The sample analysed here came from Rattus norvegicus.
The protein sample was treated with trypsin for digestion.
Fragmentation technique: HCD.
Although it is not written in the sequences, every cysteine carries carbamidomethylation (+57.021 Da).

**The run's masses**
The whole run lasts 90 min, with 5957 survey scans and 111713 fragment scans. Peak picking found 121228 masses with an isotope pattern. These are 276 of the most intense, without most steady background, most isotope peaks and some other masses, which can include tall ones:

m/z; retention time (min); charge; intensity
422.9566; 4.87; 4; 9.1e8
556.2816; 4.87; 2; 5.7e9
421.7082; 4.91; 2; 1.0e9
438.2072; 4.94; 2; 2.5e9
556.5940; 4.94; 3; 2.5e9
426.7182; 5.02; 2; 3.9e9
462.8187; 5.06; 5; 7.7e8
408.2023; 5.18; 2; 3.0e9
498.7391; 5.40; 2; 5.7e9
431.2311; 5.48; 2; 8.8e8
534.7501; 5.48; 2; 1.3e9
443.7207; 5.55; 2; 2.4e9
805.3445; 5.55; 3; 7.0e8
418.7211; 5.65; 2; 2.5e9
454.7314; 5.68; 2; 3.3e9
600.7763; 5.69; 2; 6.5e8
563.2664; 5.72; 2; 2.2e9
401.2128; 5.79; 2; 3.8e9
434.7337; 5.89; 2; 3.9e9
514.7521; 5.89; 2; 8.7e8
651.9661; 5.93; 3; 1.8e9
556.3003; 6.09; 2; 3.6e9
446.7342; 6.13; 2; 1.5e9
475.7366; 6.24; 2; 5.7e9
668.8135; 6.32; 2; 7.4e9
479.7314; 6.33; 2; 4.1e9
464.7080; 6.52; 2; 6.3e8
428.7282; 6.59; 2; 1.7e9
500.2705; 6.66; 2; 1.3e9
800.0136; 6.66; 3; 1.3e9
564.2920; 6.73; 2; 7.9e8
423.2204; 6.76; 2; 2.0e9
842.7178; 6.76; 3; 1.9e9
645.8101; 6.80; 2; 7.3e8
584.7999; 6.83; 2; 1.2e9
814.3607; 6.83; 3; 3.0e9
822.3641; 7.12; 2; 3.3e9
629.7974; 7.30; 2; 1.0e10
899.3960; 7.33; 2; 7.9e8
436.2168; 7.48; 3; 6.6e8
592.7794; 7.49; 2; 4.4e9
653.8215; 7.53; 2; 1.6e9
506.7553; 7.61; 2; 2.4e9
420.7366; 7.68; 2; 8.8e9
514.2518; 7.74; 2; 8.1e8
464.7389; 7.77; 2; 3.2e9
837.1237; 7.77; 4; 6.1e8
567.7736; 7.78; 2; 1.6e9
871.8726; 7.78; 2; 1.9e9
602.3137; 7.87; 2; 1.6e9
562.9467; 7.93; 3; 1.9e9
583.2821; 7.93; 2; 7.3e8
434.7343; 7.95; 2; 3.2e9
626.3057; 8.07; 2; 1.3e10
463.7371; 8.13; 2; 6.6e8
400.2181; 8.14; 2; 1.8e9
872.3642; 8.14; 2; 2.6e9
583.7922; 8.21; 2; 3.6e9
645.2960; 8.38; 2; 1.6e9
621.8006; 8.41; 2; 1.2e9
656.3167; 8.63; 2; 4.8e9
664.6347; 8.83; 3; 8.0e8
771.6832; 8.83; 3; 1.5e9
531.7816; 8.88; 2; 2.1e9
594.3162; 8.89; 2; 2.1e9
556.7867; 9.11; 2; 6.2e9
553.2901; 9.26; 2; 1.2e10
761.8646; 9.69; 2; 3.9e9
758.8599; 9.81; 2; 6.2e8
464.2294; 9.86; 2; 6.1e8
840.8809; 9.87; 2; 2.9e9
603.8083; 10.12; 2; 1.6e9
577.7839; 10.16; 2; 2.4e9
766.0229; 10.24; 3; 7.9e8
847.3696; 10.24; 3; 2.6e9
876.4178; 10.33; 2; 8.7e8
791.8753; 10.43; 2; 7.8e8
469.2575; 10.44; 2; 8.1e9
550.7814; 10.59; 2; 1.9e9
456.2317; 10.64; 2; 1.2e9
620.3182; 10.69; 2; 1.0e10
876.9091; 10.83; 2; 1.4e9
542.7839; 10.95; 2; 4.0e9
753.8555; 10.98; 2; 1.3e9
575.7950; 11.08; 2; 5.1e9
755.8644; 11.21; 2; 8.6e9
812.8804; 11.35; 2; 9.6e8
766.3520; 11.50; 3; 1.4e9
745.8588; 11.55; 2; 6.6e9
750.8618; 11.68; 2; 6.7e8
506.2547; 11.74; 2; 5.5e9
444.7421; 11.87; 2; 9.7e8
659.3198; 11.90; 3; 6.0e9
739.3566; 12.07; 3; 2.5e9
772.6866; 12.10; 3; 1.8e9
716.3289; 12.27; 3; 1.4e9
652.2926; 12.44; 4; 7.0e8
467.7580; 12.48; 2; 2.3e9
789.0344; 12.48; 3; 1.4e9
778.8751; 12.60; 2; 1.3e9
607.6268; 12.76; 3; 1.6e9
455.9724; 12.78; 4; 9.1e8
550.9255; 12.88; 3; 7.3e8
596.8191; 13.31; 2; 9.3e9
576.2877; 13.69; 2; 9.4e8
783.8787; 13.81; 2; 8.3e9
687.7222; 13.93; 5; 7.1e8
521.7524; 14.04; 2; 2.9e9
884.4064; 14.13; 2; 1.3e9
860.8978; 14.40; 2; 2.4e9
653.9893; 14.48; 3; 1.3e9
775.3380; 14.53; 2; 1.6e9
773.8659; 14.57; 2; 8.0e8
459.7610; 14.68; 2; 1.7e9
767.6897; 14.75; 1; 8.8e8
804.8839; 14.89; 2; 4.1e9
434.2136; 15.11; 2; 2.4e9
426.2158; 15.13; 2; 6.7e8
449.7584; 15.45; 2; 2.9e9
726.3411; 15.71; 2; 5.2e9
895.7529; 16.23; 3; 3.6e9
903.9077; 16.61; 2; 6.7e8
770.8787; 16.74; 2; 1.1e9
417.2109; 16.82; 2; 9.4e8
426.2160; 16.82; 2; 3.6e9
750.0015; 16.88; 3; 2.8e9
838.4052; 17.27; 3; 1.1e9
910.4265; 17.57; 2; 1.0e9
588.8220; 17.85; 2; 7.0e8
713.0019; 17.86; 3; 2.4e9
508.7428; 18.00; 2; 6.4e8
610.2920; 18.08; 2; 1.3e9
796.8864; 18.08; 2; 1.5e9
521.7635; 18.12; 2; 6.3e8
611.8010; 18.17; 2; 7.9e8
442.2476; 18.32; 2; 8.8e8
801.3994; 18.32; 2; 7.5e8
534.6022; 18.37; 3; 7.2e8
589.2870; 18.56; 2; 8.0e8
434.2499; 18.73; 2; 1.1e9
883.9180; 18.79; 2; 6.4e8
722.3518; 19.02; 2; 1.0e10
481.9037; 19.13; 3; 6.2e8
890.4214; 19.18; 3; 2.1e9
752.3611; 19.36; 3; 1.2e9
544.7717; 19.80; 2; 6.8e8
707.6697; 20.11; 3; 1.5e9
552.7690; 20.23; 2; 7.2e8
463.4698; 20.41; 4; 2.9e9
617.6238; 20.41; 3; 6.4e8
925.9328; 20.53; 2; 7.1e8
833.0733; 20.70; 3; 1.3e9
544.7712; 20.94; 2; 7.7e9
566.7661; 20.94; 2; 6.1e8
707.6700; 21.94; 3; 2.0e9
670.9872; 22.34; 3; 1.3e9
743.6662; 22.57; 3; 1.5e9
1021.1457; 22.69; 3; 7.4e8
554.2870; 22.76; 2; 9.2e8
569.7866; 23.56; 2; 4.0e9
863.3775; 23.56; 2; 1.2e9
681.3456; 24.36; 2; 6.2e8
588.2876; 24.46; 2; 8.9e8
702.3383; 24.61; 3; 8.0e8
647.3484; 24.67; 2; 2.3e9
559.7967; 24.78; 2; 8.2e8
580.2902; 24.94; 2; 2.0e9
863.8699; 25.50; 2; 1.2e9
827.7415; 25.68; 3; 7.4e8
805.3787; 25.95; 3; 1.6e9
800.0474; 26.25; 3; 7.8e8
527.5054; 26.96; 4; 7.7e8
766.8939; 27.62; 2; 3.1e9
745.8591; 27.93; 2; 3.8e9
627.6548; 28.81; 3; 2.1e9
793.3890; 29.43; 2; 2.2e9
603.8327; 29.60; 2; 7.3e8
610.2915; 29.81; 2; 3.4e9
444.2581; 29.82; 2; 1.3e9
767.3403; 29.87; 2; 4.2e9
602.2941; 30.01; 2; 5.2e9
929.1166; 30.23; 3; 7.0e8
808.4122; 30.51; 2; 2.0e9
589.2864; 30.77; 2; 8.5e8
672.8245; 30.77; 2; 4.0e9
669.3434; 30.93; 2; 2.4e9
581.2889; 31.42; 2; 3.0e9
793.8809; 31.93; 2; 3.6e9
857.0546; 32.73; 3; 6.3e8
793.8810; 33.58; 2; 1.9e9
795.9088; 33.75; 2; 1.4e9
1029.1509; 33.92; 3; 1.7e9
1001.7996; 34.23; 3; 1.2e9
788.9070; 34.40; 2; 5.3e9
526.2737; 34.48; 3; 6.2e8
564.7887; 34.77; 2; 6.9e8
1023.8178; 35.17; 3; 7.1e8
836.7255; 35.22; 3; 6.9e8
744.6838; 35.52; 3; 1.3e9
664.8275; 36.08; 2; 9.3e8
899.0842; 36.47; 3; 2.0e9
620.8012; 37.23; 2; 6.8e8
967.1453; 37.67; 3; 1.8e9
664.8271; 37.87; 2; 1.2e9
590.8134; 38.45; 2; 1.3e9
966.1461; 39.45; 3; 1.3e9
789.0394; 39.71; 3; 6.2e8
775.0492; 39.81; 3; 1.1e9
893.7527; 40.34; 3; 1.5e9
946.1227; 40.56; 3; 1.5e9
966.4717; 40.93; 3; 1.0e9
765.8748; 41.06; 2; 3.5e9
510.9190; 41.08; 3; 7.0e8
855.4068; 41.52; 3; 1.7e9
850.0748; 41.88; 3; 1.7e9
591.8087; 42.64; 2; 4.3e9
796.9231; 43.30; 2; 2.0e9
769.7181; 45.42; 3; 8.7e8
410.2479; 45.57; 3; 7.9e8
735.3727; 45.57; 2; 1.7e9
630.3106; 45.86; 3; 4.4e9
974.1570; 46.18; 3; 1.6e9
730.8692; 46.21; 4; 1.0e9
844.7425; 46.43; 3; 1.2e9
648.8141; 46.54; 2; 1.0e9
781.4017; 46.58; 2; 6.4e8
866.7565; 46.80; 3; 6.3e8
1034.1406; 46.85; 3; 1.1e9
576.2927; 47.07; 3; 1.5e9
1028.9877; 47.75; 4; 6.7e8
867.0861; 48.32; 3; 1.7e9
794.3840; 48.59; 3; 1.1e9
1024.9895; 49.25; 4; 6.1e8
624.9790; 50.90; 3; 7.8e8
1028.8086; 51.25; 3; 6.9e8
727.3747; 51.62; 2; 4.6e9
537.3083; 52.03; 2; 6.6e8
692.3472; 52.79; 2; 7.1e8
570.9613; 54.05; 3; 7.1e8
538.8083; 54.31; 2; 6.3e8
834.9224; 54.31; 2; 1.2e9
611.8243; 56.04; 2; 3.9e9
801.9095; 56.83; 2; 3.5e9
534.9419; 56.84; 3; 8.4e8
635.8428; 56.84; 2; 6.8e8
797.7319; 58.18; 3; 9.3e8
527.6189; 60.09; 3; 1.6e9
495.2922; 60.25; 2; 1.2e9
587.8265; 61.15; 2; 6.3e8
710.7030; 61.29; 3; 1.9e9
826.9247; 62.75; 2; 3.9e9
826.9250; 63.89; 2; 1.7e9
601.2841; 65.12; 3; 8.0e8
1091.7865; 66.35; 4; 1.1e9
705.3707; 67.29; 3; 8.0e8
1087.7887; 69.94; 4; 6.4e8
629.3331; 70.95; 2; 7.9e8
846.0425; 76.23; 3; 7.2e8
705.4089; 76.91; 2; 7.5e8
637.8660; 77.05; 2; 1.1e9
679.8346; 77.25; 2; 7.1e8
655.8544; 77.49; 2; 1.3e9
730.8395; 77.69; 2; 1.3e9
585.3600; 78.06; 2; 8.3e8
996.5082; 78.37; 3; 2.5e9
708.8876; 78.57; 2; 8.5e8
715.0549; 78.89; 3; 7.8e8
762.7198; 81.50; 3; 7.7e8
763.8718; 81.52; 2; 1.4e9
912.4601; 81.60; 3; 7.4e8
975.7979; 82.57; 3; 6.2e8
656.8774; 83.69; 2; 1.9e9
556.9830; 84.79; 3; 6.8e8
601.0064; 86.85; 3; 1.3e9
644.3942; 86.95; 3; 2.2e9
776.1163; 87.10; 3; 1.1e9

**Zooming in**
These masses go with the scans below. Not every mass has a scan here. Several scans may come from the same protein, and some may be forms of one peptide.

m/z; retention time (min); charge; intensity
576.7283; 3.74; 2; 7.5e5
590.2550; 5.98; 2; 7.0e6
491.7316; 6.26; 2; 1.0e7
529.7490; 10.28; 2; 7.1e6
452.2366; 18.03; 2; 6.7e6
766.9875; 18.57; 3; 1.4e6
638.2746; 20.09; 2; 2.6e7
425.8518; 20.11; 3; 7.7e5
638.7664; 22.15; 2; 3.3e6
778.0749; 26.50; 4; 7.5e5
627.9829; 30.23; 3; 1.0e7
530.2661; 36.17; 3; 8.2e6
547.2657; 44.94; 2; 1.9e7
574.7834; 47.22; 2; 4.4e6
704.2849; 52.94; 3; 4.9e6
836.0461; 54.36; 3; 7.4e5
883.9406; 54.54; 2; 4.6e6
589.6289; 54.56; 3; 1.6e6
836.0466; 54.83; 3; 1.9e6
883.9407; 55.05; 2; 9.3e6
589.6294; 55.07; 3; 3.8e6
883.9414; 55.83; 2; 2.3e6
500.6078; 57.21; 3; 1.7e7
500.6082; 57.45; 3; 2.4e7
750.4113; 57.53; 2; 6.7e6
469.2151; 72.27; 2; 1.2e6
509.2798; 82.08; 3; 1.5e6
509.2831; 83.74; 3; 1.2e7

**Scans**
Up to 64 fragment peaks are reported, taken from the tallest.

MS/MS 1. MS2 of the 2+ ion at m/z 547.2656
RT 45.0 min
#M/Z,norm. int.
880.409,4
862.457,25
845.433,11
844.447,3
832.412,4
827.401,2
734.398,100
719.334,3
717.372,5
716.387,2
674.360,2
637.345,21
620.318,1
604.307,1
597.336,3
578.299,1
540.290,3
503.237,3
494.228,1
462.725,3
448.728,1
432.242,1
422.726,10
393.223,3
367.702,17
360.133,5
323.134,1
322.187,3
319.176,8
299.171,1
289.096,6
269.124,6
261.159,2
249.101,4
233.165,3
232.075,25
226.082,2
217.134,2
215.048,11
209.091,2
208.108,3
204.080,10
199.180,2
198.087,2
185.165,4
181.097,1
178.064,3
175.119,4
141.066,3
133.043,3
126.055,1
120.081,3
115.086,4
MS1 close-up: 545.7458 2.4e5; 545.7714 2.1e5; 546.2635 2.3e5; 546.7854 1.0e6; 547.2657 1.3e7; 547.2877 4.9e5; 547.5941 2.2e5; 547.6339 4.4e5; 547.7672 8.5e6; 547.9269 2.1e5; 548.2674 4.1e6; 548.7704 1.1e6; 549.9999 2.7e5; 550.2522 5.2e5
Sequence: ACQPPFAFR - confident, 99%
Fragment assignments:
  120.08 immonium F
  133.04 immonium C(cam)
  175.12 y1+
  204.08 a2+
  232.08 b2+
  289.10 CQ internal
  319.18 y5++
  322.19 y2+
  360.13 b3+
  367.70 y6++
  393.22 y3+
  503.24 y8-NH3++
  540.29 y4+
  620.32 y5-NH3+
  637.35 y5+
  717.37 y6-NH3+
  734.40 y6+
  845.43 y7-NH3+
  862.46 y7+

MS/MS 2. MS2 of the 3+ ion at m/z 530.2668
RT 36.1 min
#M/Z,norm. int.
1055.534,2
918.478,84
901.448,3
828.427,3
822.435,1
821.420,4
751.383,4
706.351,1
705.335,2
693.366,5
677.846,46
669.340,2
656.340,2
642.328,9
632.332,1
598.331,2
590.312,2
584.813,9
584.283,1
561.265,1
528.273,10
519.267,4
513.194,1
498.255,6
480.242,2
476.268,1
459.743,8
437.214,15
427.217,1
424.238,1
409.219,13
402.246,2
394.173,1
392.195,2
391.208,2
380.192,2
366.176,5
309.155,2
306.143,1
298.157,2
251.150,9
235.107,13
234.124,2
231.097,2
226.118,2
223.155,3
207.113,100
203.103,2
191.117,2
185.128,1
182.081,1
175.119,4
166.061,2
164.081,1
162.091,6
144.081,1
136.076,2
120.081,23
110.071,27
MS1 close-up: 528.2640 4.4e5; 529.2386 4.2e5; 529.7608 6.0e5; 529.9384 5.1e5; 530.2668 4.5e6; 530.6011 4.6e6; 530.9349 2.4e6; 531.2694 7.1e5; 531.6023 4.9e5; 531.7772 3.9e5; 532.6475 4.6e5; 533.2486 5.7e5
Sequence: SFADLHPQYQVQR - confident, 99%
Fragment assignments:
  110.07 immonium H
  120.08 immonium F
  136.08 immonium Y
  175.12 y1+
  207.11 a2+
  223.16 LH-CO internal
  226.12 PQ internal
  235.11 b2+
  251.15 LH internal
  306.14 b3+
  366.18 DLH internal
  402.25 y3+
  437.21 ADLH internal
  459.74 y7++
  528.27 y8++
  584.81 y9++
  642.33 y10++
  677.85 y11++
  693.37 y5+
  751.38 y12++
  821.42 y6+
  901.45 y7-NH3+
  918.48 y7+
  1055.53 y8+

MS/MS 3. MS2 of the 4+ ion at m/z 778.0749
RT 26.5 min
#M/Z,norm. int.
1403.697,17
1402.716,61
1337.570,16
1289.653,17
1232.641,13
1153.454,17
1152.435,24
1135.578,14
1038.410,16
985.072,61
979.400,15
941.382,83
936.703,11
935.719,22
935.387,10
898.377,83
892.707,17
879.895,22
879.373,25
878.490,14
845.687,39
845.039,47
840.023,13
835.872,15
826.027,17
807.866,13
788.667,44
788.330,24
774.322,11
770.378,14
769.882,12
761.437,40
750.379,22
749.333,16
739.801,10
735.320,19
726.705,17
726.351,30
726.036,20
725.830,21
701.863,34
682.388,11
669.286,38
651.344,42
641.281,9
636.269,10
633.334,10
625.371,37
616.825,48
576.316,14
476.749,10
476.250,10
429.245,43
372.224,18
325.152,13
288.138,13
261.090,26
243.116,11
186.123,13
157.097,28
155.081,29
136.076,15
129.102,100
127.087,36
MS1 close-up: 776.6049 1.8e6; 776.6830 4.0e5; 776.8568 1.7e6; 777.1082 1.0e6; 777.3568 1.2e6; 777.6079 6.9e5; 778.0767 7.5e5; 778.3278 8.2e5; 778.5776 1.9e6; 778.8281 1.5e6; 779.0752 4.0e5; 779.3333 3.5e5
Sequence: GVMECGICRCESGYIGKNCECQTQGR - confident, 99%
Fragment assignments:
  129.10 a2+
  136.08 immonium Y
  157.10 b2+
  186.12 GK internal
  261.09 ME internal
  288.14 b3+
  669.29 y11++
  725.83 y12++
  749.33 y6+
  788.33 y19+++
  788.67 y19+++ isotope
  826.03 y20+++
  835.87 y14++
  845.04 y21+++
  898.38 y22+++
  935.39 y16-NH3++
  941.38 y23+++
  985.07 y24+++
  1038.41 y8+
  1337.57 y11+

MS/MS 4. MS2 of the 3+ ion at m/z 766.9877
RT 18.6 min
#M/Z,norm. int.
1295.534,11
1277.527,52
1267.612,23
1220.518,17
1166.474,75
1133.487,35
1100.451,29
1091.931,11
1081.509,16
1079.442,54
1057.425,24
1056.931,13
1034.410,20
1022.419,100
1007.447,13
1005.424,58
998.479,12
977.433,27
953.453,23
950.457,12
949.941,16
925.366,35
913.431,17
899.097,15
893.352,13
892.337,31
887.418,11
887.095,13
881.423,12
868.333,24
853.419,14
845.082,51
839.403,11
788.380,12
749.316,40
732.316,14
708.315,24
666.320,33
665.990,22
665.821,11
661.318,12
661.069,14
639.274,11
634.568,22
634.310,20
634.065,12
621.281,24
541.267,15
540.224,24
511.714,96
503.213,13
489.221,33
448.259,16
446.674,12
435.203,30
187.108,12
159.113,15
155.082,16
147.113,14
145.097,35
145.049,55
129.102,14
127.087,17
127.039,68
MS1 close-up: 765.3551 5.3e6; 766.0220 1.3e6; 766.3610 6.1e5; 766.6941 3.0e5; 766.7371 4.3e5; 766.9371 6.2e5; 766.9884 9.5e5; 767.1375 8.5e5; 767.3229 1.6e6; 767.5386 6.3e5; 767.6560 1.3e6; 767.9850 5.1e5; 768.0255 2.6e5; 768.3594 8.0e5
Sequence: VSNCRDCIQSGPGCSWCQK - confident, 99%
Fragment assignments:
  127.09 GP-CO internal
  129.10 y1-H2O+
  147.11 y1+
  155.08 GP internal
  159.11 a2+
  187.11 b2+
  435.20 y3+
  446.67 b7++
  503.21 b8++
  511.71 y8++
  540.22 y9++
  621.28 y4+
  639.27 b11++
  708.32 y5+
  732.32 b6+
  892.34 b7+
  925.37 y7+
  977.43 a8+
  1005.42 b8+
  1022.42 y8+
  1056.93 y17++
  1057.43 y17++ isotope
  1079.44 y9+
  1091.93 y18-NH3++
  1100.45 y18++
  1133.49 b9+
  1166.47 y10+
  1220.52 b10+
  1277.53 b11+

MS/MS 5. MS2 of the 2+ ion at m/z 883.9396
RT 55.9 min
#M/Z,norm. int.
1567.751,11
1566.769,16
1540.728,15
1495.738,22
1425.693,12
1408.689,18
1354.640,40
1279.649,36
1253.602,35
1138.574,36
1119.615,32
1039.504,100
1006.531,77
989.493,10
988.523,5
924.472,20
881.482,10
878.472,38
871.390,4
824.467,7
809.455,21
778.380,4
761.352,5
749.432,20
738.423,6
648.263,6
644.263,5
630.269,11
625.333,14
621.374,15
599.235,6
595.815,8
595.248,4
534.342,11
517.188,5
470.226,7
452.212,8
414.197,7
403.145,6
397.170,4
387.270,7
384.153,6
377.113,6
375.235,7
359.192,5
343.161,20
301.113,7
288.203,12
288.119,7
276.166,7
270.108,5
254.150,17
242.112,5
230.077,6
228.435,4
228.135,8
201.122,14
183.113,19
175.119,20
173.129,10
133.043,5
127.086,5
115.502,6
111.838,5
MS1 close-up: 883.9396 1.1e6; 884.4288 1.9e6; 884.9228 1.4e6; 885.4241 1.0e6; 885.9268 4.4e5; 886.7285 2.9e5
Sequence: VTASECIQEQSFVIR - confident, 99%
Fragment assignments:
  133.04 immonium C(cam)
  173.13 a2+
  175.12 y1+
  183.11 b2-H2O+
  201.12 b2+
  254.15 b3-H2O+
  270.11 ASE-H2O internal
  288.12 ASE internal
  288.20 y2+
  359.19 b4+
  377.11 SEC internal
  387.27 y3+
  470.23 b5-H2O+
  534.34 y4+
  621.37 y5+
  648.26 b6+
  749.43 y6+
  761.35 b7+
  871.39 b8-H2O+
  878.47 y7+
  988.52 y8-H2O+
  1006.53 y8+
  1119.62 y9+
  1279.65 y10+
  1408.69 y11+
  1495.74 y12+
  1566.77 y13+

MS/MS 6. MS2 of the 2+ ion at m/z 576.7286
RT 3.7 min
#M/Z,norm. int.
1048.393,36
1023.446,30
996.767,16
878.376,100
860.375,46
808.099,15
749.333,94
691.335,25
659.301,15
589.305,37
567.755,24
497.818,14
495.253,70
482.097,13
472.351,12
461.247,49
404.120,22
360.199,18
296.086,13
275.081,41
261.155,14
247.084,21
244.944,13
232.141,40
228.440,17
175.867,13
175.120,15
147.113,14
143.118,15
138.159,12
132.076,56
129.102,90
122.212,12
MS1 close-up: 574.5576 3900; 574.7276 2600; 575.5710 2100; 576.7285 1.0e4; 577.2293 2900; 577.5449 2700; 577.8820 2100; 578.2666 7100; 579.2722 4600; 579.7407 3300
Sequence: NCECQTQGR - confident, 99%
Fragment assignments:
  175.12 y1+
  232.14 y2+
  247.08 a2+
  275.08 b2+
  360.20 y3+
  404.12 b3+
  461.25 y4+
  589.31 y5+
  749.33 y6+
  860.38 y7-H2O+
  878.38 y7+

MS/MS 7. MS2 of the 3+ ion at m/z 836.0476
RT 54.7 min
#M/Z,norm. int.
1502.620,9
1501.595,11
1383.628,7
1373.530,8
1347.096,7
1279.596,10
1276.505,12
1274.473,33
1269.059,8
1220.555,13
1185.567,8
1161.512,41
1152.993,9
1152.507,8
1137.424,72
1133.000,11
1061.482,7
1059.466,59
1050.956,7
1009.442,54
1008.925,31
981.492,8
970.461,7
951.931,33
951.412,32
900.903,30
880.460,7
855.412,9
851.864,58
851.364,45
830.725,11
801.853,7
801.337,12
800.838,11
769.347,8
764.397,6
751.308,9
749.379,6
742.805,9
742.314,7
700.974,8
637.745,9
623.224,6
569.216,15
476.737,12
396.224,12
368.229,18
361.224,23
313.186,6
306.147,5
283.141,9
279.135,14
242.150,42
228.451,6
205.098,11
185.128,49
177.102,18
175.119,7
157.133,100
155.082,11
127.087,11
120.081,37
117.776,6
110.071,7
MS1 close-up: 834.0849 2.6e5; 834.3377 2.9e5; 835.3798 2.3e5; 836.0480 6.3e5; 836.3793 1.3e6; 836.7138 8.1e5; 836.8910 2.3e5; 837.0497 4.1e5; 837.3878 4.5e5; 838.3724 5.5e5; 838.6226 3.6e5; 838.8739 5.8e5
Sequence: ALGFTDTVTVQVHPQCECQCR - confident, 99%
Fragment assignments:
  110.07 immonium H
  120.08 immonium F
  157.13 a2+
  175.12 y1+
  177.10 GF-CO internal
  185.13 b2+
  205.10 GF internal
  242.15 b3+
  306.15 GFT internal
  569.22 y8++
  637.75 y9++
  742.31 y11-H2O++
  742.81 y11-NH3++
  751.31 y11++
  800.84 y12++
  801.34 y12++ isotope
  851.36 y13++
  851.86 y13++ isotope
  900.90 y14++
  951.41 y15++
  1008.93 y16++
  1050.96 y17-NH3++
  1059.47 y17++
  1133.00 y18++
  1137.42 y8+
  1152.51 y19-H2O++
  1152.99 y19-NH3++
  1161.51 y19++
  1274.47 y9+
  1373.53 y10+
  1501.60 y11+

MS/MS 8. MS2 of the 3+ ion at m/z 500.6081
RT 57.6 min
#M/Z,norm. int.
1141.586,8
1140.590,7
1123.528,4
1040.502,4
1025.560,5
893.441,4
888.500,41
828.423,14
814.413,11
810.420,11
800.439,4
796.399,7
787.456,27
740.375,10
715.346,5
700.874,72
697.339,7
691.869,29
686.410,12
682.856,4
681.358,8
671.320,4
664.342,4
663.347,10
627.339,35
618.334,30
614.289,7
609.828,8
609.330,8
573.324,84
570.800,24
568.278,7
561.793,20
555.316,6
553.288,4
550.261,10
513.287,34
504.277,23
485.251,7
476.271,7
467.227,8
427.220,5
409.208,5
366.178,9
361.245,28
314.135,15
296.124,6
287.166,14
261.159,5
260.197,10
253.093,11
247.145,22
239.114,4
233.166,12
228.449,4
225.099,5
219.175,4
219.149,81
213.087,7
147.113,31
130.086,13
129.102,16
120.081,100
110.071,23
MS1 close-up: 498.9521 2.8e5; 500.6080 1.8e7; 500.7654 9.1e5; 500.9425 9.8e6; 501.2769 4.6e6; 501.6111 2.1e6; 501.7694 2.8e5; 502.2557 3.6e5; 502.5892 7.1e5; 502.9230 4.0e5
Sequence: VFLDHTTIPDTLK - confident, 99%
Fragment assignments:
  110.07 immonium H
  120.08 immonium F
  129.10 y1-H2O+
  130.09 y1-NH3+
  147.11 y1+
  213.09 PD internal
  219.15 a2+
  225.10 DH-CO internal
  233.17 FL-CO internal
  239.11 HT internal
  247.15 b2+
  253.09 DH internal
  260.20 y2+
  261.16 FL internal
  287.17 y5++
  296.12 PDT-H2O internal
  314.14 PDT internal
  361.25 y3+
  366.18 LDH internal
  427.22 TIPD internal
  467.23 LDHT internal
  476.27 y4+
  504.28 y9-H2O++
  513.29 y9++
  555.32 y5-H2O+
  561.79 y10-H2O++
  570.80 y10++
  573.32 y5+
  618.33 y11-H2O++
  627.34 y11++
  686.41 y6+
  691.87 y12-H2O++
  700.87 y12++
  787.46 y7+
  796.40 b7-H2O+
  814.41 b7+
  888.50 y8+
  1025.56 y9+
  1140.59 y10+
  1141.59 y10+ isotope

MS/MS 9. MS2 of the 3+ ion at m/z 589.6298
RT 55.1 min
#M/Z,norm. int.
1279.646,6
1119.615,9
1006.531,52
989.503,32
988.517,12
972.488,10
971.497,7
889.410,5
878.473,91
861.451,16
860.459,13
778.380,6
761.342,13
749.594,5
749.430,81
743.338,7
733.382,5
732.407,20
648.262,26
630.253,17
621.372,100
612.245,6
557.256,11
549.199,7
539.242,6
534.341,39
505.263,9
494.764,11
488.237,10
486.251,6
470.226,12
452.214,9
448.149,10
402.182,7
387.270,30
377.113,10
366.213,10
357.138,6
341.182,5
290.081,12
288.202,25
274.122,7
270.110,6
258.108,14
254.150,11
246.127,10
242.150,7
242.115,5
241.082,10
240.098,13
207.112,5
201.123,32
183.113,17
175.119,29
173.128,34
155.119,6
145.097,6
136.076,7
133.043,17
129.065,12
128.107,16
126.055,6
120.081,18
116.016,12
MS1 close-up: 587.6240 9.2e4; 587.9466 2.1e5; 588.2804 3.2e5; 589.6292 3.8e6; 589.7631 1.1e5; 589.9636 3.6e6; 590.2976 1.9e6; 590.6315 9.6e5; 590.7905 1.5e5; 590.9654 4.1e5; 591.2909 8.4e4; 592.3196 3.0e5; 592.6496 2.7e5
The same neutral mass as scan 5, in a different charge state. Recurring here: that scan's y3+, y4+, y5+, y6+, y7+, y8+, y9+ and y10+.
Sequence: VTASECIQEQSFVIR - confident, 99%
Fragment assignments:
  120.08 immonium F
  133.04 immonium C(cam)
  173.13 a2+
  175.12 y1+
  183.11 b2-H2O+
  201.12 b2+
  240.10 QE-H2O internal
  242.15 IQ internal
  246.13 CI-CO internal
  254.15 b3-H2O+
  258.11 QE internal
  274.12 CI internal
  288.20 y2+
  290.08 EC internal
  341.18 b4-H2O+
  366.21 y6-H2O++
  377.11 SEC internal
  387.27 y3+
  402.18 CIQ internal
  448.15 ASEC internal
  470.23 b5-H2O+
  488.24 b5+
  494.76 y8-H2O++
  534.34 y4+
  621.37 y5+
  630.25 b6-H2O+
  648.26 b6+
  732.41 y6-NH3+
  743.34 b7-H2O+
  749.43 y6+
  761.34 b7+
  860.46 y7-H2O+
  861.45 y7-NH3+
  878.47 y7+
  889.41 b8+
  988.52 y8-H2O+
  989.50 y8-NH3+
  1006.53 y8+
  1119.62 y9+
  1279.65 y10+

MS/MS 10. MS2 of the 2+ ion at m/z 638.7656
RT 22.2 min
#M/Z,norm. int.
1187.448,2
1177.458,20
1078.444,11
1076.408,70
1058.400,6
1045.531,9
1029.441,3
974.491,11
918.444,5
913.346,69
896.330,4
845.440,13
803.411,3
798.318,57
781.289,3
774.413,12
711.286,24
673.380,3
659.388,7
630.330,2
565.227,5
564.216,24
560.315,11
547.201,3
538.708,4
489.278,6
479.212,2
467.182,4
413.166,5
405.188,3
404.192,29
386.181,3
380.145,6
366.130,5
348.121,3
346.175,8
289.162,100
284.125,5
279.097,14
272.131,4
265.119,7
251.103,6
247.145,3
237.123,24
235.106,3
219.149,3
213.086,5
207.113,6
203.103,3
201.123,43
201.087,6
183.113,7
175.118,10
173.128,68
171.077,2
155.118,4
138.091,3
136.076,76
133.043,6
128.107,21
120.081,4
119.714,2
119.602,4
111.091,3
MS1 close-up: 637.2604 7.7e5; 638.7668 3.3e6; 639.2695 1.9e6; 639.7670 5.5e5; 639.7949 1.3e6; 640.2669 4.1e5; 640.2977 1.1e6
Sequence: VTYDSFCN(deam)NR - confident, 99%
Fragment assignments:
  120.08 immonium F
  133.04 immonium C(cam)
  136.08 immonium Y
  173.13 a2+
  175.12 y1+
  183.11 b2-H2O+
  201.12 b2+
  207.11 SF-CO internal
  235.11 SF internal
  237.12 TY-CO internal
  251.10 YD-CO internal
  265.12 TY internal
  272.13 y2-NH3+
  279.10 YD internal
  289.16 y2+
  346.18 b3-H2O+
  348.12 YDS-H2O internal
  366.13 YDS internal
  380.15 TYD internal
  404.19 y3+
  479.21 b4+
  538.71 y8++
  564.22 y4+
  711.29 y5+
  781.29 y6-NH3+
  798.32 y6+
  913.35 y7+
  1058.40 y8-H2O+
  1076.41 y8+
  1177.46 y9+

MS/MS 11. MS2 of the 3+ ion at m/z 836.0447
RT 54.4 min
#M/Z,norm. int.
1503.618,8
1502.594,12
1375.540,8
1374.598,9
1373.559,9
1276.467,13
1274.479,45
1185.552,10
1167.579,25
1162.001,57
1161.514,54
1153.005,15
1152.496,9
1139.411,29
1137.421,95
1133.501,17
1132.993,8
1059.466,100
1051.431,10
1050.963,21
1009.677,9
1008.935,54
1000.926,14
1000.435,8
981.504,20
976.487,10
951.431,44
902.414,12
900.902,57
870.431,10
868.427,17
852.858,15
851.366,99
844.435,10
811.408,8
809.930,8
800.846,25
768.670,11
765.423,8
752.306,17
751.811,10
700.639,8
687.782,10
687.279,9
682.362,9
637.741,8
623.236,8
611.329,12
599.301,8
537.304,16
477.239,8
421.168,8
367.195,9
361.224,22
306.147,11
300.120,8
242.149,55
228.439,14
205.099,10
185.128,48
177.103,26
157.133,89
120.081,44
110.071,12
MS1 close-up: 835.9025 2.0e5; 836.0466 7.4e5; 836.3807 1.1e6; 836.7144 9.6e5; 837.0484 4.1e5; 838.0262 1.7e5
Same precursor as scan 7 and at about the same time. Shared peaks include that scan's y12++, y13++, y14++, y15++, y16++, y17++, y18++ and y19++.
Sequence: ALGFTDTVTVQVHPQCECQCR - confident, 99%
Fragment assignments:
  110.07 immonium H
  120.08 immonium F
  157.13 a2+
  177.10 GF-CO internal
  185.13 b2+
  205.10 GF internal
  242.15 b3+
  306.15 GFT internal
  623.24 y4+
  637.74 y9++
  687.28 y10++
  687.78 y10++ isotope
  800.85 y12++
  851.37 y13++
  900.90 y14++
  951.43 y15++
  1000.44 y16-NH3++
  1008.94 y16++
  1050.96 y17-NH3++
  1059.47 y17++
  1132.99 y18++
  1133.50 y18++ isotope
  1137.42 y8+
  1152.50 y19-H2O++
  1153.01 y19-NH3++
  1161.51 y19++
  1274.48 y9+
  1373.56 y10+

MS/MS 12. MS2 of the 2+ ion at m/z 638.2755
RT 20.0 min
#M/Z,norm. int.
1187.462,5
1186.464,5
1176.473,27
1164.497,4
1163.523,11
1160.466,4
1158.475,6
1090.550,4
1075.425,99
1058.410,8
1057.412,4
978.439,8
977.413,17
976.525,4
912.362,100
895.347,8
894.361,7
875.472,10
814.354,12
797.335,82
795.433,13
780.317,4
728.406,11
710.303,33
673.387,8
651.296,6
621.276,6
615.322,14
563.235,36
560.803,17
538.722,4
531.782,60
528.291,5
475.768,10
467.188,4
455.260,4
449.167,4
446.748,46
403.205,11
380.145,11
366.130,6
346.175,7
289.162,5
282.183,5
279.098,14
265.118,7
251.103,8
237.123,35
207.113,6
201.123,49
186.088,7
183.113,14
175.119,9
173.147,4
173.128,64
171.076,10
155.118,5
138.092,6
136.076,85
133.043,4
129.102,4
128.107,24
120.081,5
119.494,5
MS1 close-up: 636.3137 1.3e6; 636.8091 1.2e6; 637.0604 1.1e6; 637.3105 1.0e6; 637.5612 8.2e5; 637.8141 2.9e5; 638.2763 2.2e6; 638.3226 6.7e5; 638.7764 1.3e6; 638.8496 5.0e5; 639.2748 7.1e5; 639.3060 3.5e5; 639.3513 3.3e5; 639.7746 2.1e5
Against scan 10, this peptide measures about 0.98 Da lighter. Recurring here: scan 10's b2+, y1+ and y2+. Moved by the same mass: scan 10's y3+ to 403.21, y4+ to 563.24, y5+ to 710.30, y6+ to 797.34, y7+ to 912.36.
Sequence: VTYDSFCNNR - confident, 99%
Fragment assignments:
  120.08 immonium F
  133.04 immonium C(cam)
  136.08 immonium Y
  173.13 a2+
  175.12 y1+
  183.11 b2-H2O+
  201.12 b2+
  237.12 TY-CO internal
  251.10 YD-CO internal
  265.12 TY internal
  279.10 YD internal
  289.16 y2+
  346.18 b3-H2O+
  366.13 YDS internal
  380.15 TYD internal
  403.21 y3+
  563.24 y4+
  710.30 y5+
  780.32 y6-NH3+
  797.34 y6+
  912.36 y7+
  1057.41 y8-H2O+
  1075.43 y8+
  1176.47 y9+

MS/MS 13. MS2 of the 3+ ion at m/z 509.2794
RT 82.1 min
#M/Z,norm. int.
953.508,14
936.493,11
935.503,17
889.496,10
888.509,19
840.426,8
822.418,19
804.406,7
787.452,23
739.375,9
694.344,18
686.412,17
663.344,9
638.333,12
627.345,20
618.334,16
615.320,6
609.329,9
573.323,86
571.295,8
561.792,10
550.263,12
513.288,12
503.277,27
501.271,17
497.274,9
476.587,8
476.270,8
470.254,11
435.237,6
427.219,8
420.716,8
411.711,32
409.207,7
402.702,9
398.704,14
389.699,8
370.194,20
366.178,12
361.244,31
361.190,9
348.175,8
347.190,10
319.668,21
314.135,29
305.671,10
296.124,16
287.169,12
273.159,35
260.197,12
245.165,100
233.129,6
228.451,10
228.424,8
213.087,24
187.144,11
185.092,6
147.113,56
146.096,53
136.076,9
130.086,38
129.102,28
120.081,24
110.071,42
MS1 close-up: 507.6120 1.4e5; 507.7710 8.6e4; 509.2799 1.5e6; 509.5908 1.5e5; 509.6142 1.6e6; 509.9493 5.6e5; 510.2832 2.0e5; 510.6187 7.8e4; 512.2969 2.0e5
Compared with scan 8, this peptide measures about 26.01 Da heavier. Shared peaks include that scan's y4+, y5+, y5++, y6+, y7+, y8+, y9++ and y11++. Shifted by that mass: that scan's b2+ to 273.16, b7+ to 840.43.
Sequence: (+26)-VFLDHTTIPDTLK - fairly confident, 85%
Fragment assignments:
  110.07 immonium H
  120.08 immonium F
  129.10 y1-H2O+
  130.09 y1-NH3+
  147.11 y1+
  185.09 PD-CO internal
  213.09 PD internal
  245.17 a2+
  260.20 y2+
  273.16 b2+
  287.17 y5++
  296.12 PDT-H2O internal
  314.14 PDT internal
  319.67 b5++
  361.19 b6-H2O++
  361.24 y3+
  366.18 LDH internal
  370.19 b6++
  411.71 b7-H2O++
  420.72 b7++
  427.22 TIPD internal
  476.27 y4+
  501.27 b4+
  503.28 p-H2O+++
  513.29 y9++
  561.79 y10-H2O++
  573.32 y5+
  618.33 y11-H2O++
  627.35 y11++
  638.33 b5+
  686.41 y6+
  739.38 b6+
  787.45 y7+
  822.42 b7-H2O+
  840.43 b7+
  888.51 y8+
  935.50 b8-H2O+
  953.51 b8+

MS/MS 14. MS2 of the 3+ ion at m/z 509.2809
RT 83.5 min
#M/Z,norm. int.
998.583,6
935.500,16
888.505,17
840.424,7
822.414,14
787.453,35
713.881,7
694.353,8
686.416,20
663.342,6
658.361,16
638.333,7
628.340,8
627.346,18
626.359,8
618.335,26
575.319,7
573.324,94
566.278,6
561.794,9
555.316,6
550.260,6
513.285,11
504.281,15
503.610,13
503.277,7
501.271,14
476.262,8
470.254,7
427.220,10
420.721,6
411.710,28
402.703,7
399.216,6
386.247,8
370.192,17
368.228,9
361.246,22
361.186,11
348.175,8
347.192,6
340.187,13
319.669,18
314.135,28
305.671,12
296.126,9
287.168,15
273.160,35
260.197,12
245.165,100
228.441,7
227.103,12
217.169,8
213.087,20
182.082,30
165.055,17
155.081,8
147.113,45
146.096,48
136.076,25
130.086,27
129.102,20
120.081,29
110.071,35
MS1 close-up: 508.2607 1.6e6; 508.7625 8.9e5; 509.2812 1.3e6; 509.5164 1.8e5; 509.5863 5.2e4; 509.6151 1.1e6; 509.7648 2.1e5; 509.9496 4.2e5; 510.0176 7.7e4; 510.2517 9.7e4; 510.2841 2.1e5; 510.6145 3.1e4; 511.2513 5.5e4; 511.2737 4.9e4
Same precursor as scan 13. Recurring here: that scan's y3+, y5+, y5++, y6+, y7+, y8+, y9++ and y11++.
Sequence: (+26)-VFLDHTTIPDTLK - leaning, 75%
Fragment assignments:
  110.07 immonium H
  120.08 immonium F
  129.10 y1-H2O+
  130.09 y1-NH3+
  147.11 y1+
  213.09 PD internal
  245.17 a2+
  260.20 y2+
  273.16 b2+
  287.17 y5++
  296.13 PDT-H2O internal
  314.14 PDT internal
  319.67 b5++
  361.19 b6-H2O++
  361.25 y3+
  368.23 b3-H2O+
  370.19 b6++
  386.25 b3+
  411.71 b7-H2O++
  420.72 b7++
  427.22 TIPD internal
  501.27 b4+
  503.28 p-H2O+++
  503.61 p-NH3+++
  504.28 y9-H2O++
  513.29 y9++
  555.32 y5-H2O+
  561.79 y10-H2O++
  573.32 y5+
  618.34 y11-H2O++
  627.35 y11++
  638.33 b5+
  686.42 y6+
  787.45 y7+
  822.41 b7-H2O+
  840.42 b7+
  888.51 y8+
  935.50 b8-H2O+

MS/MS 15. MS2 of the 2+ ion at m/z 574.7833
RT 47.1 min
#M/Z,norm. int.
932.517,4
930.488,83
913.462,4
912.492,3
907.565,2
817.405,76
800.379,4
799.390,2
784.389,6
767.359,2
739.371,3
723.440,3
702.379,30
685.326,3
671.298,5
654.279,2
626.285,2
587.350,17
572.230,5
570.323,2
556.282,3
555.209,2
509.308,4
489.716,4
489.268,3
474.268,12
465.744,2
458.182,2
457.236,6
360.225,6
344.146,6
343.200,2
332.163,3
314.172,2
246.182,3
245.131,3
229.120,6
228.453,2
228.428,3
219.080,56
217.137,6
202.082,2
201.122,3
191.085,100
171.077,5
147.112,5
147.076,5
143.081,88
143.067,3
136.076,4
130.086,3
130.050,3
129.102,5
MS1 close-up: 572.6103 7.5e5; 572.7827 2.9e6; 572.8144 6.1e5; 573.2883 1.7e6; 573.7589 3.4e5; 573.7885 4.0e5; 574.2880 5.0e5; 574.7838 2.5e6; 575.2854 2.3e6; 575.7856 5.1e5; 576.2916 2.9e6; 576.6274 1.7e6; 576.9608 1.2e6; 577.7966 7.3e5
Sequence: SMLDDLNNVK - confident, 99%
Fragment assignments:
  129.10 y1-H2O+
  130.09 y1-NH3+
  147.11 y1+
  191.09 a2+
  201.12 LD-CO internal
  217.14 ML-CO internal
  219.08 b2+
  229.12 LD internal
  245.13 ML internal
  246.18 y2+
  332.16 b3+
  343.20 y3-NH3+
  344.15 LDD internal
  360.23 y3+
  457.24 y4-NH3+
  465.74 y8++
  474.27 y4+
  570.32 y5-NH3+
  587.35 y5+
  702.38 y6+
  799.39 y7-H2O+
  800.38 y7-NH3+
  817.41 y7+
  913.46 y8-NH3+
  930.49 y8+

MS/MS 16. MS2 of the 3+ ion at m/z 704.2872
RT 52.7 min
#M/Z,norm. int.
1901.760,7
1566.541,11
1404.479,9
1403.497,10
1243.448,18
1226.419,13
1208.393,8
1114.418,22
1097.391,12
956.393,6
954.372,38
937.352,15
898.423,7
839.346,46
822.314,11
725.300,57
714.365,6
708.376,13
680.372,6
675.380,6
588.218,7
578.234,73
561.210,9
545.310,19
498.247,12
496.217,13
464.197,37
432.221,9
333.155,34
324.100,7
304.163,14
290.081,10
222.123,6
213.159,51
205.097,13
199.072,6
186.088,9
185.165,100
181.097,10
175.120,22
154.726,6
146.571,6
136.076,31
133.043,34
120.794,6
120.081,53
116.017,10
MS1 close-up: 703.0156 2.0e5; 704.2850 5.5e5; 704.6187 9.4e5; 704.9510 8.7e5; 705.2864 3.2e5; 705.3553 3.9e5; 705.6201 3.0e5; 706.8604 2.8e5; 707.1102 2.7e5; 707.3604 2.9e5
Sequence: VIFGQYCECDNFNCER - confident, 99%
Fragment assignments:
  120.08 immonium F
  133.04 immonium C(cam)
  136.08 immonium Y
  175.12 y1+
  185.17 a2+
  186.09 GQ internal
  205.10 FG internal
  213.16 b2+
  290.08 CE internal
  304.16 y2+
  324.10 YC internal
  333.16 FGQ internal
  464.20 y3+
  496.22 FGQY internal
  545.31 b5+
  561.21 y4-NH3+
  578.23 y4+
  708.38 b6+
  725.30 y5+
  822.31 y6-NH3+
  839.35 y6+
  937.35 y7-NH3+
  954.37 y7+
  1097.39 y8-NH3+
  1114.42 y8+
  1226.42 y9-NH3+
  1243.45 y9+
  1403.50 y10+
  1566.54 y11+

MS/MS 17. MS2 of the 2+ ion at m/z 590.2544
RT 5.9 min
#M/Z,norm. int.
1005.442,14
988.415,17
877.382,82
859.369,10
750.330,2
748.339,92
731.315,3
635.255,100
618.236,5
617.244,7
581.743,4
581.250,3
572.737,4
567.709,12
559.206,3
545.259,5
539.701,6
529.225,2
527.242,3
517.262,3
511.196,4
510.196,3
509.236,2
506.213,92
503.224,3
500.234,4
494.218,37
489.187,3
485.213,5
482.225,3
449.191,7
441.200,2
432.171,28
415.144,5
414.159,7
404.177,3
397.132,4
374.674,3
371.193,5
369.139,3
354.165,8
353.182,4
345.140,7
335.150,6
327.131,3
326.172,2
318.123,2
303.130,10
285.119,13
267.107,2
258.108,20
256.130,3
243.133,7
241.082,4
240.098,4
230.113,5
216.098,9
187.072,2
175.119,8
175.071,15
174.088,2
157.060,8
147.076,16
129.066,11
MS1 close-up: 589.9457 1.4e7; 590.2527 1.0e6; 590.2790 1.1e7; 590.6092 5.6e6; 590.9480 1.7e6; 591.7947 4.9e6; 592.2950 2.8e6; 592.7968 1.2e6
Sequence: SSQELEGNCR - confident, 99%
Fragment assignments:
  147.08 a2+
  157.06 b2-H2O+
  175.07 b2+
  175.12 y1+
  187.07 EG internal
  216.10 SQ internal
  230.11 QE-CO internal
  240.10 QE-H2O internal
  243.13 EL internal
  258.11 QE internal
  285.12 b3-H2O+
  303.13 b3+
  318.12 y2-NH3+
  327.13 SQE-H2O internal
  335.15 y2+
  345.14 SQE internal
  353.18 QEL-H2O internal
  371.19 QEL internal
  374.67 y6++
  404.18 a4+
  414.16 b4-H2O+
  415.14 b4-NH3+
  432.17 b4+
  449.19 y3+
  489.19 y4-NH3+
  494.22 y8-H2O++
  500.23 QELE internal
  503.22 y8++
  506.21 y4+
  517.26 a5+
  527.24 b5-H2O+
  545.26 b5+
  581.25 p-H2O++
  581.74 p-NH3++
  617.24 y5-H2O+
  635.26 y5+
  731.32 b7+
  748.34 y6+
  859.37 y7-H2O+
  877.38 y7+
  988.42 y8-NH3+
  1005.44 y8+

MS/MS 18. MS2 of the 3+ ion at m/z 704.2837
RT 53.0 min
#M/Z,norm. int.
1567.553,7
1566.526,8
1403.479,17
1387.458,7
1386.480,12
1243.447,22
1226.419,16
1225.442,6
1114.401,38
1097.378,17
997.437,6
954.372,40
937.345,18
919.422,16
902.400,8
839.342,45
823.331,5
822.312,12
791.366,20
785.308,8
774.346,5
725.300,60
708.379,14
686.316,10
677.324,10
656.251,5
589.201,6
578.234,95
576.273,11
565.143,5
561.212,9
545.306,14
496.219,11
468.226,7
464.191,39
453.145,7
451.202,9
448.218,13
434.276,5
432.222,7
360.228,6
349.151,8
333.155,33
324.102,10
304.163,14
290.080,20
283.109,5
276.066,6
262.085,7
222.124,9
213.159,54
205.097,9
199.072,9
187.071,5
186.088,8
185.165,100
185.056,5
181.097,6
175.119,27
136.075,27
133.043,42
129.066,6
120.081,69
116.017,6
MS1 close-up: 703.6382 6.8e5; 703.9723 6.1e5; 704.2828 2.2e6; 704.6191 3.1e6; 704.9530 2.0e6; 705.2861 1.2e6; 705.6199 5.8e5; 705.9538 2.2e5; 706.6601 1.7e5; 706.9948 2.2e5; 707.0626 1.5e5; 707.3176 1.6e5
The same precursor as scan 16 and at about the same time. Shared peaks include scan 16's y4+, y5+, y6+, y7+, y8+, y9+, y10+ and y11+.
Sequence: VIFGQYCECDNFNCER - confident, 99%
Fragment assignments:
  120.08 immonium F
  133.04 immonium C(cam)
  136.08 immonium Y
  175.12 y1+
  185.17 a2+
  186.09 GQ internal
  205.10 FG internal
  213.16 b2+
  262.09 CE-CO internal
  276.07 CD internal
  290.08 CE internal
  304.16 y2+
  324.10 YC internal
  333.16 FGQ internal
  349.15 GQY internal
  360.23 b3+
  453.15 YCE internal
  464.19 y3+
  496.22 FGQY internal
  545.31 b5+
  561.21 y4-NH3+
  578.23 y4+
  708.38 b6+
  725.30 y5+
  822.31 y6-NH3+
  839.34 y6+
  937.35 y7-NH3+
  954.37 y7+
  997.44 b8+
  1097.38 y8-NH3+
  1114.40 y8+
  1225.44 y9-H2O+
  1226.42 y9-NH3+
  1243.45 y9+
  1403.48 y10+
  1566.53 y11+
Further peaks fit a co-eluting peptide: ADTGFYFCEVQNTQGSER [z=3] - b2+ 187.07, y4+ 448.22, y5+ 576.27, y6+ 677.32, y7+ 791.37, y8+ 919.42

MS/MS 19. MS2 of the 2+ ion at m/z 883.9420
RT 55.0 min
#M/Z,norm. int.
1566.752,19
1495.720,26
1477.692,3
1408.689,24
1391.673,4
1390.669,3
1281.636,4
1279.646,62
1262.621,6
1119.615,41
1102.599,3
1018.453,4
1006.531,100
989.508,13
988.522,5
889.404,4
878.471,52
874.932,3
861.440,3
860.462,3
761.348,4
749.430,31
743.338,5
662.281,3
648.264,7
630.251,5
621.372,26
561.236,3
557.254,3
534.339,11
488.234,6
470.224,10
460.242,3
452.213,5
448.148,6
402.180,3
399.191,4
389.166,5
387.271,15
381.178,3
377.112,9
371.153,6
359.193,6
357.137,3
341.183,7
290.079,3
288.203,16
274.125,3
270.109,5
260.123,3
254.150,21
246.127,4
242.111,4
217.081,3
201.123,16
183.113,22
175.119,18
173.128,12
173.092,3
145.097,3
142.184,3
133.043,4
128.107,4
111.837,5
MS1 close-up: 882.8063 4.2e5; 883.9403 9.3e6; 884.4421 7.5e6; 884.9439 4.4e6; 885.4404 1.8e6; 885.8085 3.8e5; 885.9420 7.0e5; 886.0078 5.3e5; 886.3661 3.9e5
The same neutral mass as scan 9, at another charge and at about the same time. Shared peaks include scan 9's y3+, y4+, y5+, y6+, y7+, y8+, y9+ and y10+.
Sequence: VTASECIQEQSFVIR - confident, 99%
Fragment assignments:
  133.04 immonium C(cam)
  145.10 TA-CO internal
  173.09 TA internal
  173.13 a2+
  175.12 y1+
  183.11 b2-H2O+
  201.12 b2+
  217.08 SE internal
  254.15 b3-H2O+
  260.12 TAS internal
  288.20 y2+
  290.08 EC internal
  341.18 b4-H2O+
  359.19 b4+
  377.11 SEC internal
  387.27 y3+
  389.17 TASE internal
  402.18 CIQ internal
  448.15 ASEC internal
  460.24 a5+
  470.22 b5-H2O+
  488.23 b5+
  534.34 y4+
  621.37 y5+
  630.25 b6-H2O+
  648.26 b6+
  743.34 b7-H2O+
  749.43 y6+
  761.35 b7+
  860.46 y7-H2O+
  861.44 y7-NH3+
  874.93 p-H2O++
  878.47 y7+
  889.40 b8+
  988.52 y8-H2O+
  989.51 y8-NH3+
  1006.53 y8+
  1018.45 b9+
  1119.62 y9+
  1262.62 y10-NH3+
  1279.65 y10+
  1390.67 y11-H2O+
  1391.67 y11-NH3+
  1408.69 y11+
  1495.72 y12+
  1566.75 y13+

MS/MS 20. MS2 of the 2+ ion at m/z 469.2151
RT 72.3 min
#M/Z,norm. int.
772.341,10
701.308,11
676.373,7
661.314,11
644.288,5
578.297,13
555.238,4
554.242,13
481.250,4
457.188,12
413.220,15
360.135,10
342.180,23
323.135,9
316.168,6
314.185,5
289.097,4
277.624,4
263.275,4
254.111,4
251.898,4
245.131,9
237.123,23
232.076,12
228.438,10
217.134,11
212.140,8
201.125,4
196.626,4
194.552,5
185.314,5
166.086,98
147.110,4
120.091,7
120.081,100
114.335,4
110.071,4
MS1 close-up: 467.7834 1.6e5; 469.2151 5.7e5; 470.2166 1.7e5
Against scan 1, the neutral mass is about 156.10 Da lighter. Shared peaks include scan 1's b2+ and b3+. Moved by the same mass: scan 1's y2+ to 166.09 (y1+ here), y3+ to 237.12 (y2+ here), y5+ to 481.25 (y4+ here), y6+ to 578.30 (y5+ here).
Sequence: ACQPPFAF - confident, 98%
Fragment assignments:
  120.08 immonium F
  166.09 y1+
  217.13 PF-CO internal
  232.08 b2+
  237.12 y2+
  245.13 PF internal
  289.10 CQ internal
  316.17 PFA internal
  342.18 PPF internal
  360.14 b3+
  413.22 PPFA internal
  457.19 b4+
  481.25 y4+
  554.24 b5+
  578.30 y5+
  701.31 b6+
  772.34 b7+

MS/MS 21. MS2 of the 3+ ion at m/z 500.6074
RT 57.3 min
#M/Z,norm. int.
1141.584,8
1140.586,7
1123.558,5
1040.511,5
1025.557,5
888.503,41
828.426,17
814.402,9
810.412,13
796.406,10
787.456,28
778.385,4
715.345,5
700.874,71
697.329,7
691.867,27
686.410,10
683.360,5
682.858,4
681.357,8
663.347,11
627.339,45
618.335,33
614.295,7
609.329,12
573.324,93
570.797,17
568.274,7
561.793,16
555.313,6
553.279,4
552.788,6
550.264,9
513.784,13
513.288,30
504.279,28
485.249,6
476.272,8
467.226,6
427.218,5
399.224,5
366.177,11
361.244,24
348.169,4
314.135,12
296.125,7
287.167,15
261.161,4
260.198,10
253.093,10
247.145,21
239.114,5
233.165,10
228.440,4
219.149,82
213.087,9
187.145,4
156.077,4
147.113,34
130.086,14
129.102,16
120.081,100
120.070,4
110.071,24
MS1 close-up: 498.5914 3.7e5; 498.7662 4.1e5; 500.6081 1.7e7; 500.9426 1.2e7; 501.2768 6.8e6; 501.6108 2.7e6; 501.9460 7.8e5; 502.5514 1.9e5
Same precursor as scan 8 and at about the same time. The peaks in common include scan 8's y7+, y8+, y9+, y9++, y10+, y10++, y11++ and y12++.
Sequence: VFLDHTTIPDTLK - confident, 99%
Fragment assignments:
  110.07 immonium H
  120.08 immonium F
  129.10 y1-H2O+
  130.09 y1-NH3+
  147.11 y1+
  213.09 PD internal
  219.15 a2+
  233.17 FL-CO internal
  239.11 HT internal
  247.15 b2+
  253.09 DH internal
  260.20 y2+
  261.16 FL internal
  287.17 y5++
  296.13 PDT-H2O internal
  314.14 PDT internal
  361.24 y3+
  366.18 LDH internal
  427.22 TIPD internal
  467.23 LDHT internal
  476.27 y4+
  504.28 y9-H2O++
  513.29 y9++
  555.31 y5-H2O+
  561.79 y10-H2O++
  570.80 y10++
  573.32 y5+
  618.34 y11-H2O++
  627.34 y11++
  686.41 y6+
  691.87 y12-H2O++
  700.87 y12++
  787.46 y7+
  796.41 b7-H2O+
  814.40 b7+
  888.50 y8+
  1025.56 y9+
  1123.56 y10-NH3+
  1140.59 y10+
  1141.58 y10+ isotope

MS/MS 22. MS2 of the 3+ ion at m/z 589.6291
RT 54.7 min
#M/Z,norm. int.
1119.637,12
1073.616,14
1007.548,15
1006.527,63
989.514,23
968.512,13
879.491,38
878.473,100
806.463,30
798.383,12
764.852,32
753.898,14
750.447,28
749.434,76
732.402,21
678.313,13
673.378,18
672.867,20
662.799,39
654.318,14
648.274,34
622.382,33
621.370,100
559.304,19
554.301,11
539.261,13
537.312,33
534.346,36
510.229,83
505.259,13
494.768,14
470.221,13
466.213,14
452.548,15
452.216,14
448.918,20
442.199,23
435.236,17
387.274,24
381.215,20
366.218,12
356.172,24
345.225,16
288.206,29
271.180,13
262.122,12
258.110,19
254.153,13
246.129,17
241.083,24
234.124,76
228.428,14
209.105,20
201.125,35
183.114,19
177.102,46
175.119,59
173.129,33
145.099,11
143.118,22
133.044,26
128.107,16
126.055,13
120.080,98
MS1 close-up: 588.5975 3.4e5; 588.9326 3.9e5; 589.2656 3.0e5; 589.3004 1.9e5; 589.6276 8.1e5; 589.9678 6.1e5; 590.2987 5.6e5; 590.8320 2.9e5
The same neutral mass as scan 5, in a different charge state. Shared peaks include scan 5's y2+, y3+, y4+, y5+, y6+, y7+, y8+ and y9+.
Sequence: VTASECIQEQSFVIR - confident, 99%
Fragment assignments:
  120.08 immonium F
  133.04 immonium C(cam)
  173.13 a2+
  175.12 y1+
  183.11 b2-H2O+
  201.13 b2+
  254.15 b3-H2O+
  258.11 QE internal
  271.18 y2-NH3+
  288.21 y2+
  366.22 y6-H2O++
  387.27 y3+
  470.22 b5-H2O+
  494.77 y8-H2O++
  534.35 y4+
  621.37 y5+
  648.27 b6+
  732.40 y6-NH3+
  749.43 y6+
  878.47 y7+
  989.51 y8-NH3+
  1006.53 y8+
  1119.64 y9+

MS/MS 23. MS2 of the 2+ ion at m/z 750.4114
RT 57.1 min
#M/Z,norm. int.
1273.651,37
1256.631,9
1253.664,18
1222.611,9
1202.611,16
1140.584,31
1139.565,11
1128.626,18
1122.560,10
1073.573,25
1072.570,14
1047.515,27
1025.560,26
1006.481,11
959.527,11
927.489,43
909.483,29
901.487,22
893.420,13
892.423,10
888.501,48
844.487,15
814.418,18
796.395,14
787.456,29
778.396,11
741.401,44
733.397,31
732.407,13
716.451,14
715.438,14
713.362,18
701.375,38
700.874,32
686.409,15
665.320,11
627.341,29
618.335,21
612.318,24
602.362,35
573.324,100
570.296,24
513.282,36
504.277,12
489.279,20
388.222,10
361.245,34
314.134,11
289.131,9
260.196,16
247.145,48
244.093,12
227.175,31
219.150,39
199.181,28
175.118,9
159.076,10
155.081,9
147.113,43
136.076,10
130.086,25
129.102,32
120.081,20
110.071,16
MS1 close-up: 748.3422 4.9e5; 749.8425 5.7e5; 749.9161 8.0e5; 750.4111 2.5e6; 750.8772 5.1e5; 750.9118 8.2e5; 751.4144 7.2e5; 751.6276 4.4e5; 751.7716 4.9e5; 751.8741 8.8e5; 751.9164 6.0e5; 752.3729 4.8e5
The same neutral mass as scan 8, at another charge. Shared peaks include that scan's y6+, y7+, y8+, y9+, y9++, y10+, y11++ and y12++.
Sequence: VFLDHTTIPDTLK - confident, 99%
Fragment assignments:
  110.07 immonium H
  120.08 immonium F
  129.10 y1-H2O+
  130.09 y1-NH3+
  147.11 y1+
  219.15 a2+
  247.15 b2+
  260.20 y2+
  314.13 PDT internal
  361.25 y3+
  504.28 y9-H2O++
  513.28 y9++
  570.30 b10++
  573.32 y5+
  612.32 b5+
  618.34 y11-H2O++
  627.34 y11++
  686.41 y6+
  700.87 y12++
  701.38 y12++ isotope
  713.36 b6+
  741.40 p-H2O++
  787.46 y7+
  796.40 b7-H2O+
  814.42 b7+
  888.50 y8+
  909.48 b8-H2O+
  927.49 b8+
  1025.56 y9+
  1139.57 b10+
  1140.58 y10+
  1222.61 b11-H2O+
  1253.66 y11+
Further peaks fit a co-eluting peptide: LLAENNEIISNIR [z=2] - y1+ 175.12, b2+ 227.18, y4+ 489.28, y5+ 602.36, y7+ 844.49, y9+ 1072.57

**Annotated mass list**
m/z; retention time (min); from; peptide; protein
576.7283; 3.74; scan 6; NCECQTQGR; Itgb2
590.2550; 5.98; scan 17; SSQELEGNCR; Itgb2
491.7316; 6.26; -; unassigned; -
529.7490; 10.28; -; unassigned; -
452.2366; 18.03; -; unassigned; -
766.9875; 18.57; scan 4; VSNCRDCIQSGPGCSWCQK; Itgb2
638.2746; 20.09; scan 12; VTYDSFCNNR; Itgb2
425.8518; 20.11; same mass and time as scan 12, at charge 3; VTYDSFCNNR; Itgb2
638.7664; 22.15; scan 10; VTYDSFCN(deam)NR; Itgb2
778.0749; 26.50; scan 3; GVMECGICRCESGYIGKNCECQTQGR; Itgb2
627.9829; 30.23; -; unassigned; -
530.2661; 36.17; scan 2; SFADLHPQYQVQR; Itgb2
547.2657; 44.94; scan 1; ACQPPFAFR; Itgb2
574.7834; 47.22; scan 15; SMLDDLNNVK; Itgb2
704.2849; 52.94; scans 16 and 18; VIFGQYCECDNFNCER; Itgb2
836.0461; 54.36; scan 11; ALGFTDTVTVQVHPQCECQCR; Itgb2
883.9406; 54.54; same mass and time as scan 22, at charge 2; VTASECIQEQSFVIR; Itgb2
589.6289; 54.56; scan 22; VTASECIQEQSFVIR; Itgb2
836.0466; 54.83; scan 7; ALGFTDTVTVQVHPQCECQCR; Itgb2
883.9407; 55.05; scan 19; VTASECIQEQSFVIR; Itgb2
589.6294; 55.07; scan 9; VTASECIQEQSFVIR; Itgb2
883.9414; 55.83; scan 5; VTASECIQEQSFVIR; Itgb2
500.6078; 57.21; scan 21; VFLDHTTIPDTLK; Itgb2
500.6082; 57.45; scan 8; VFLDHTTIPDTLK; Itgb2
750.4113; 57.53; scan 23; VFLDHTTIPDTLK; Itgb2
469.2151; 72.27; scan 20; ACQPPFAF; Itgb2
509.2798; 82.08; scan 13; (+26)-VFLDHTTIPDTLK; Itgb2
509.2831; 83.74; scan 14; (+26)-VFLDHTTIPDTLK (uncertain); Itgb2, if the peptide is right

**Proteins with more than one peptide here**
- Scans 1, 2, 3, 4, 5, 6, 7, 8, 9, 10, 11, 12, 13, 15, 16, 17, 18, 19, 20, 21, 22 and 23: 13 peptides of Integrin beta (Itgb2, A0A9K3Y824). These scans cover residues 30-48, 83-95, 138-147, 197-205, 367-389, 415-450, 463-498 and 528-543 of its 768 residues. Scan 14 may belong here too.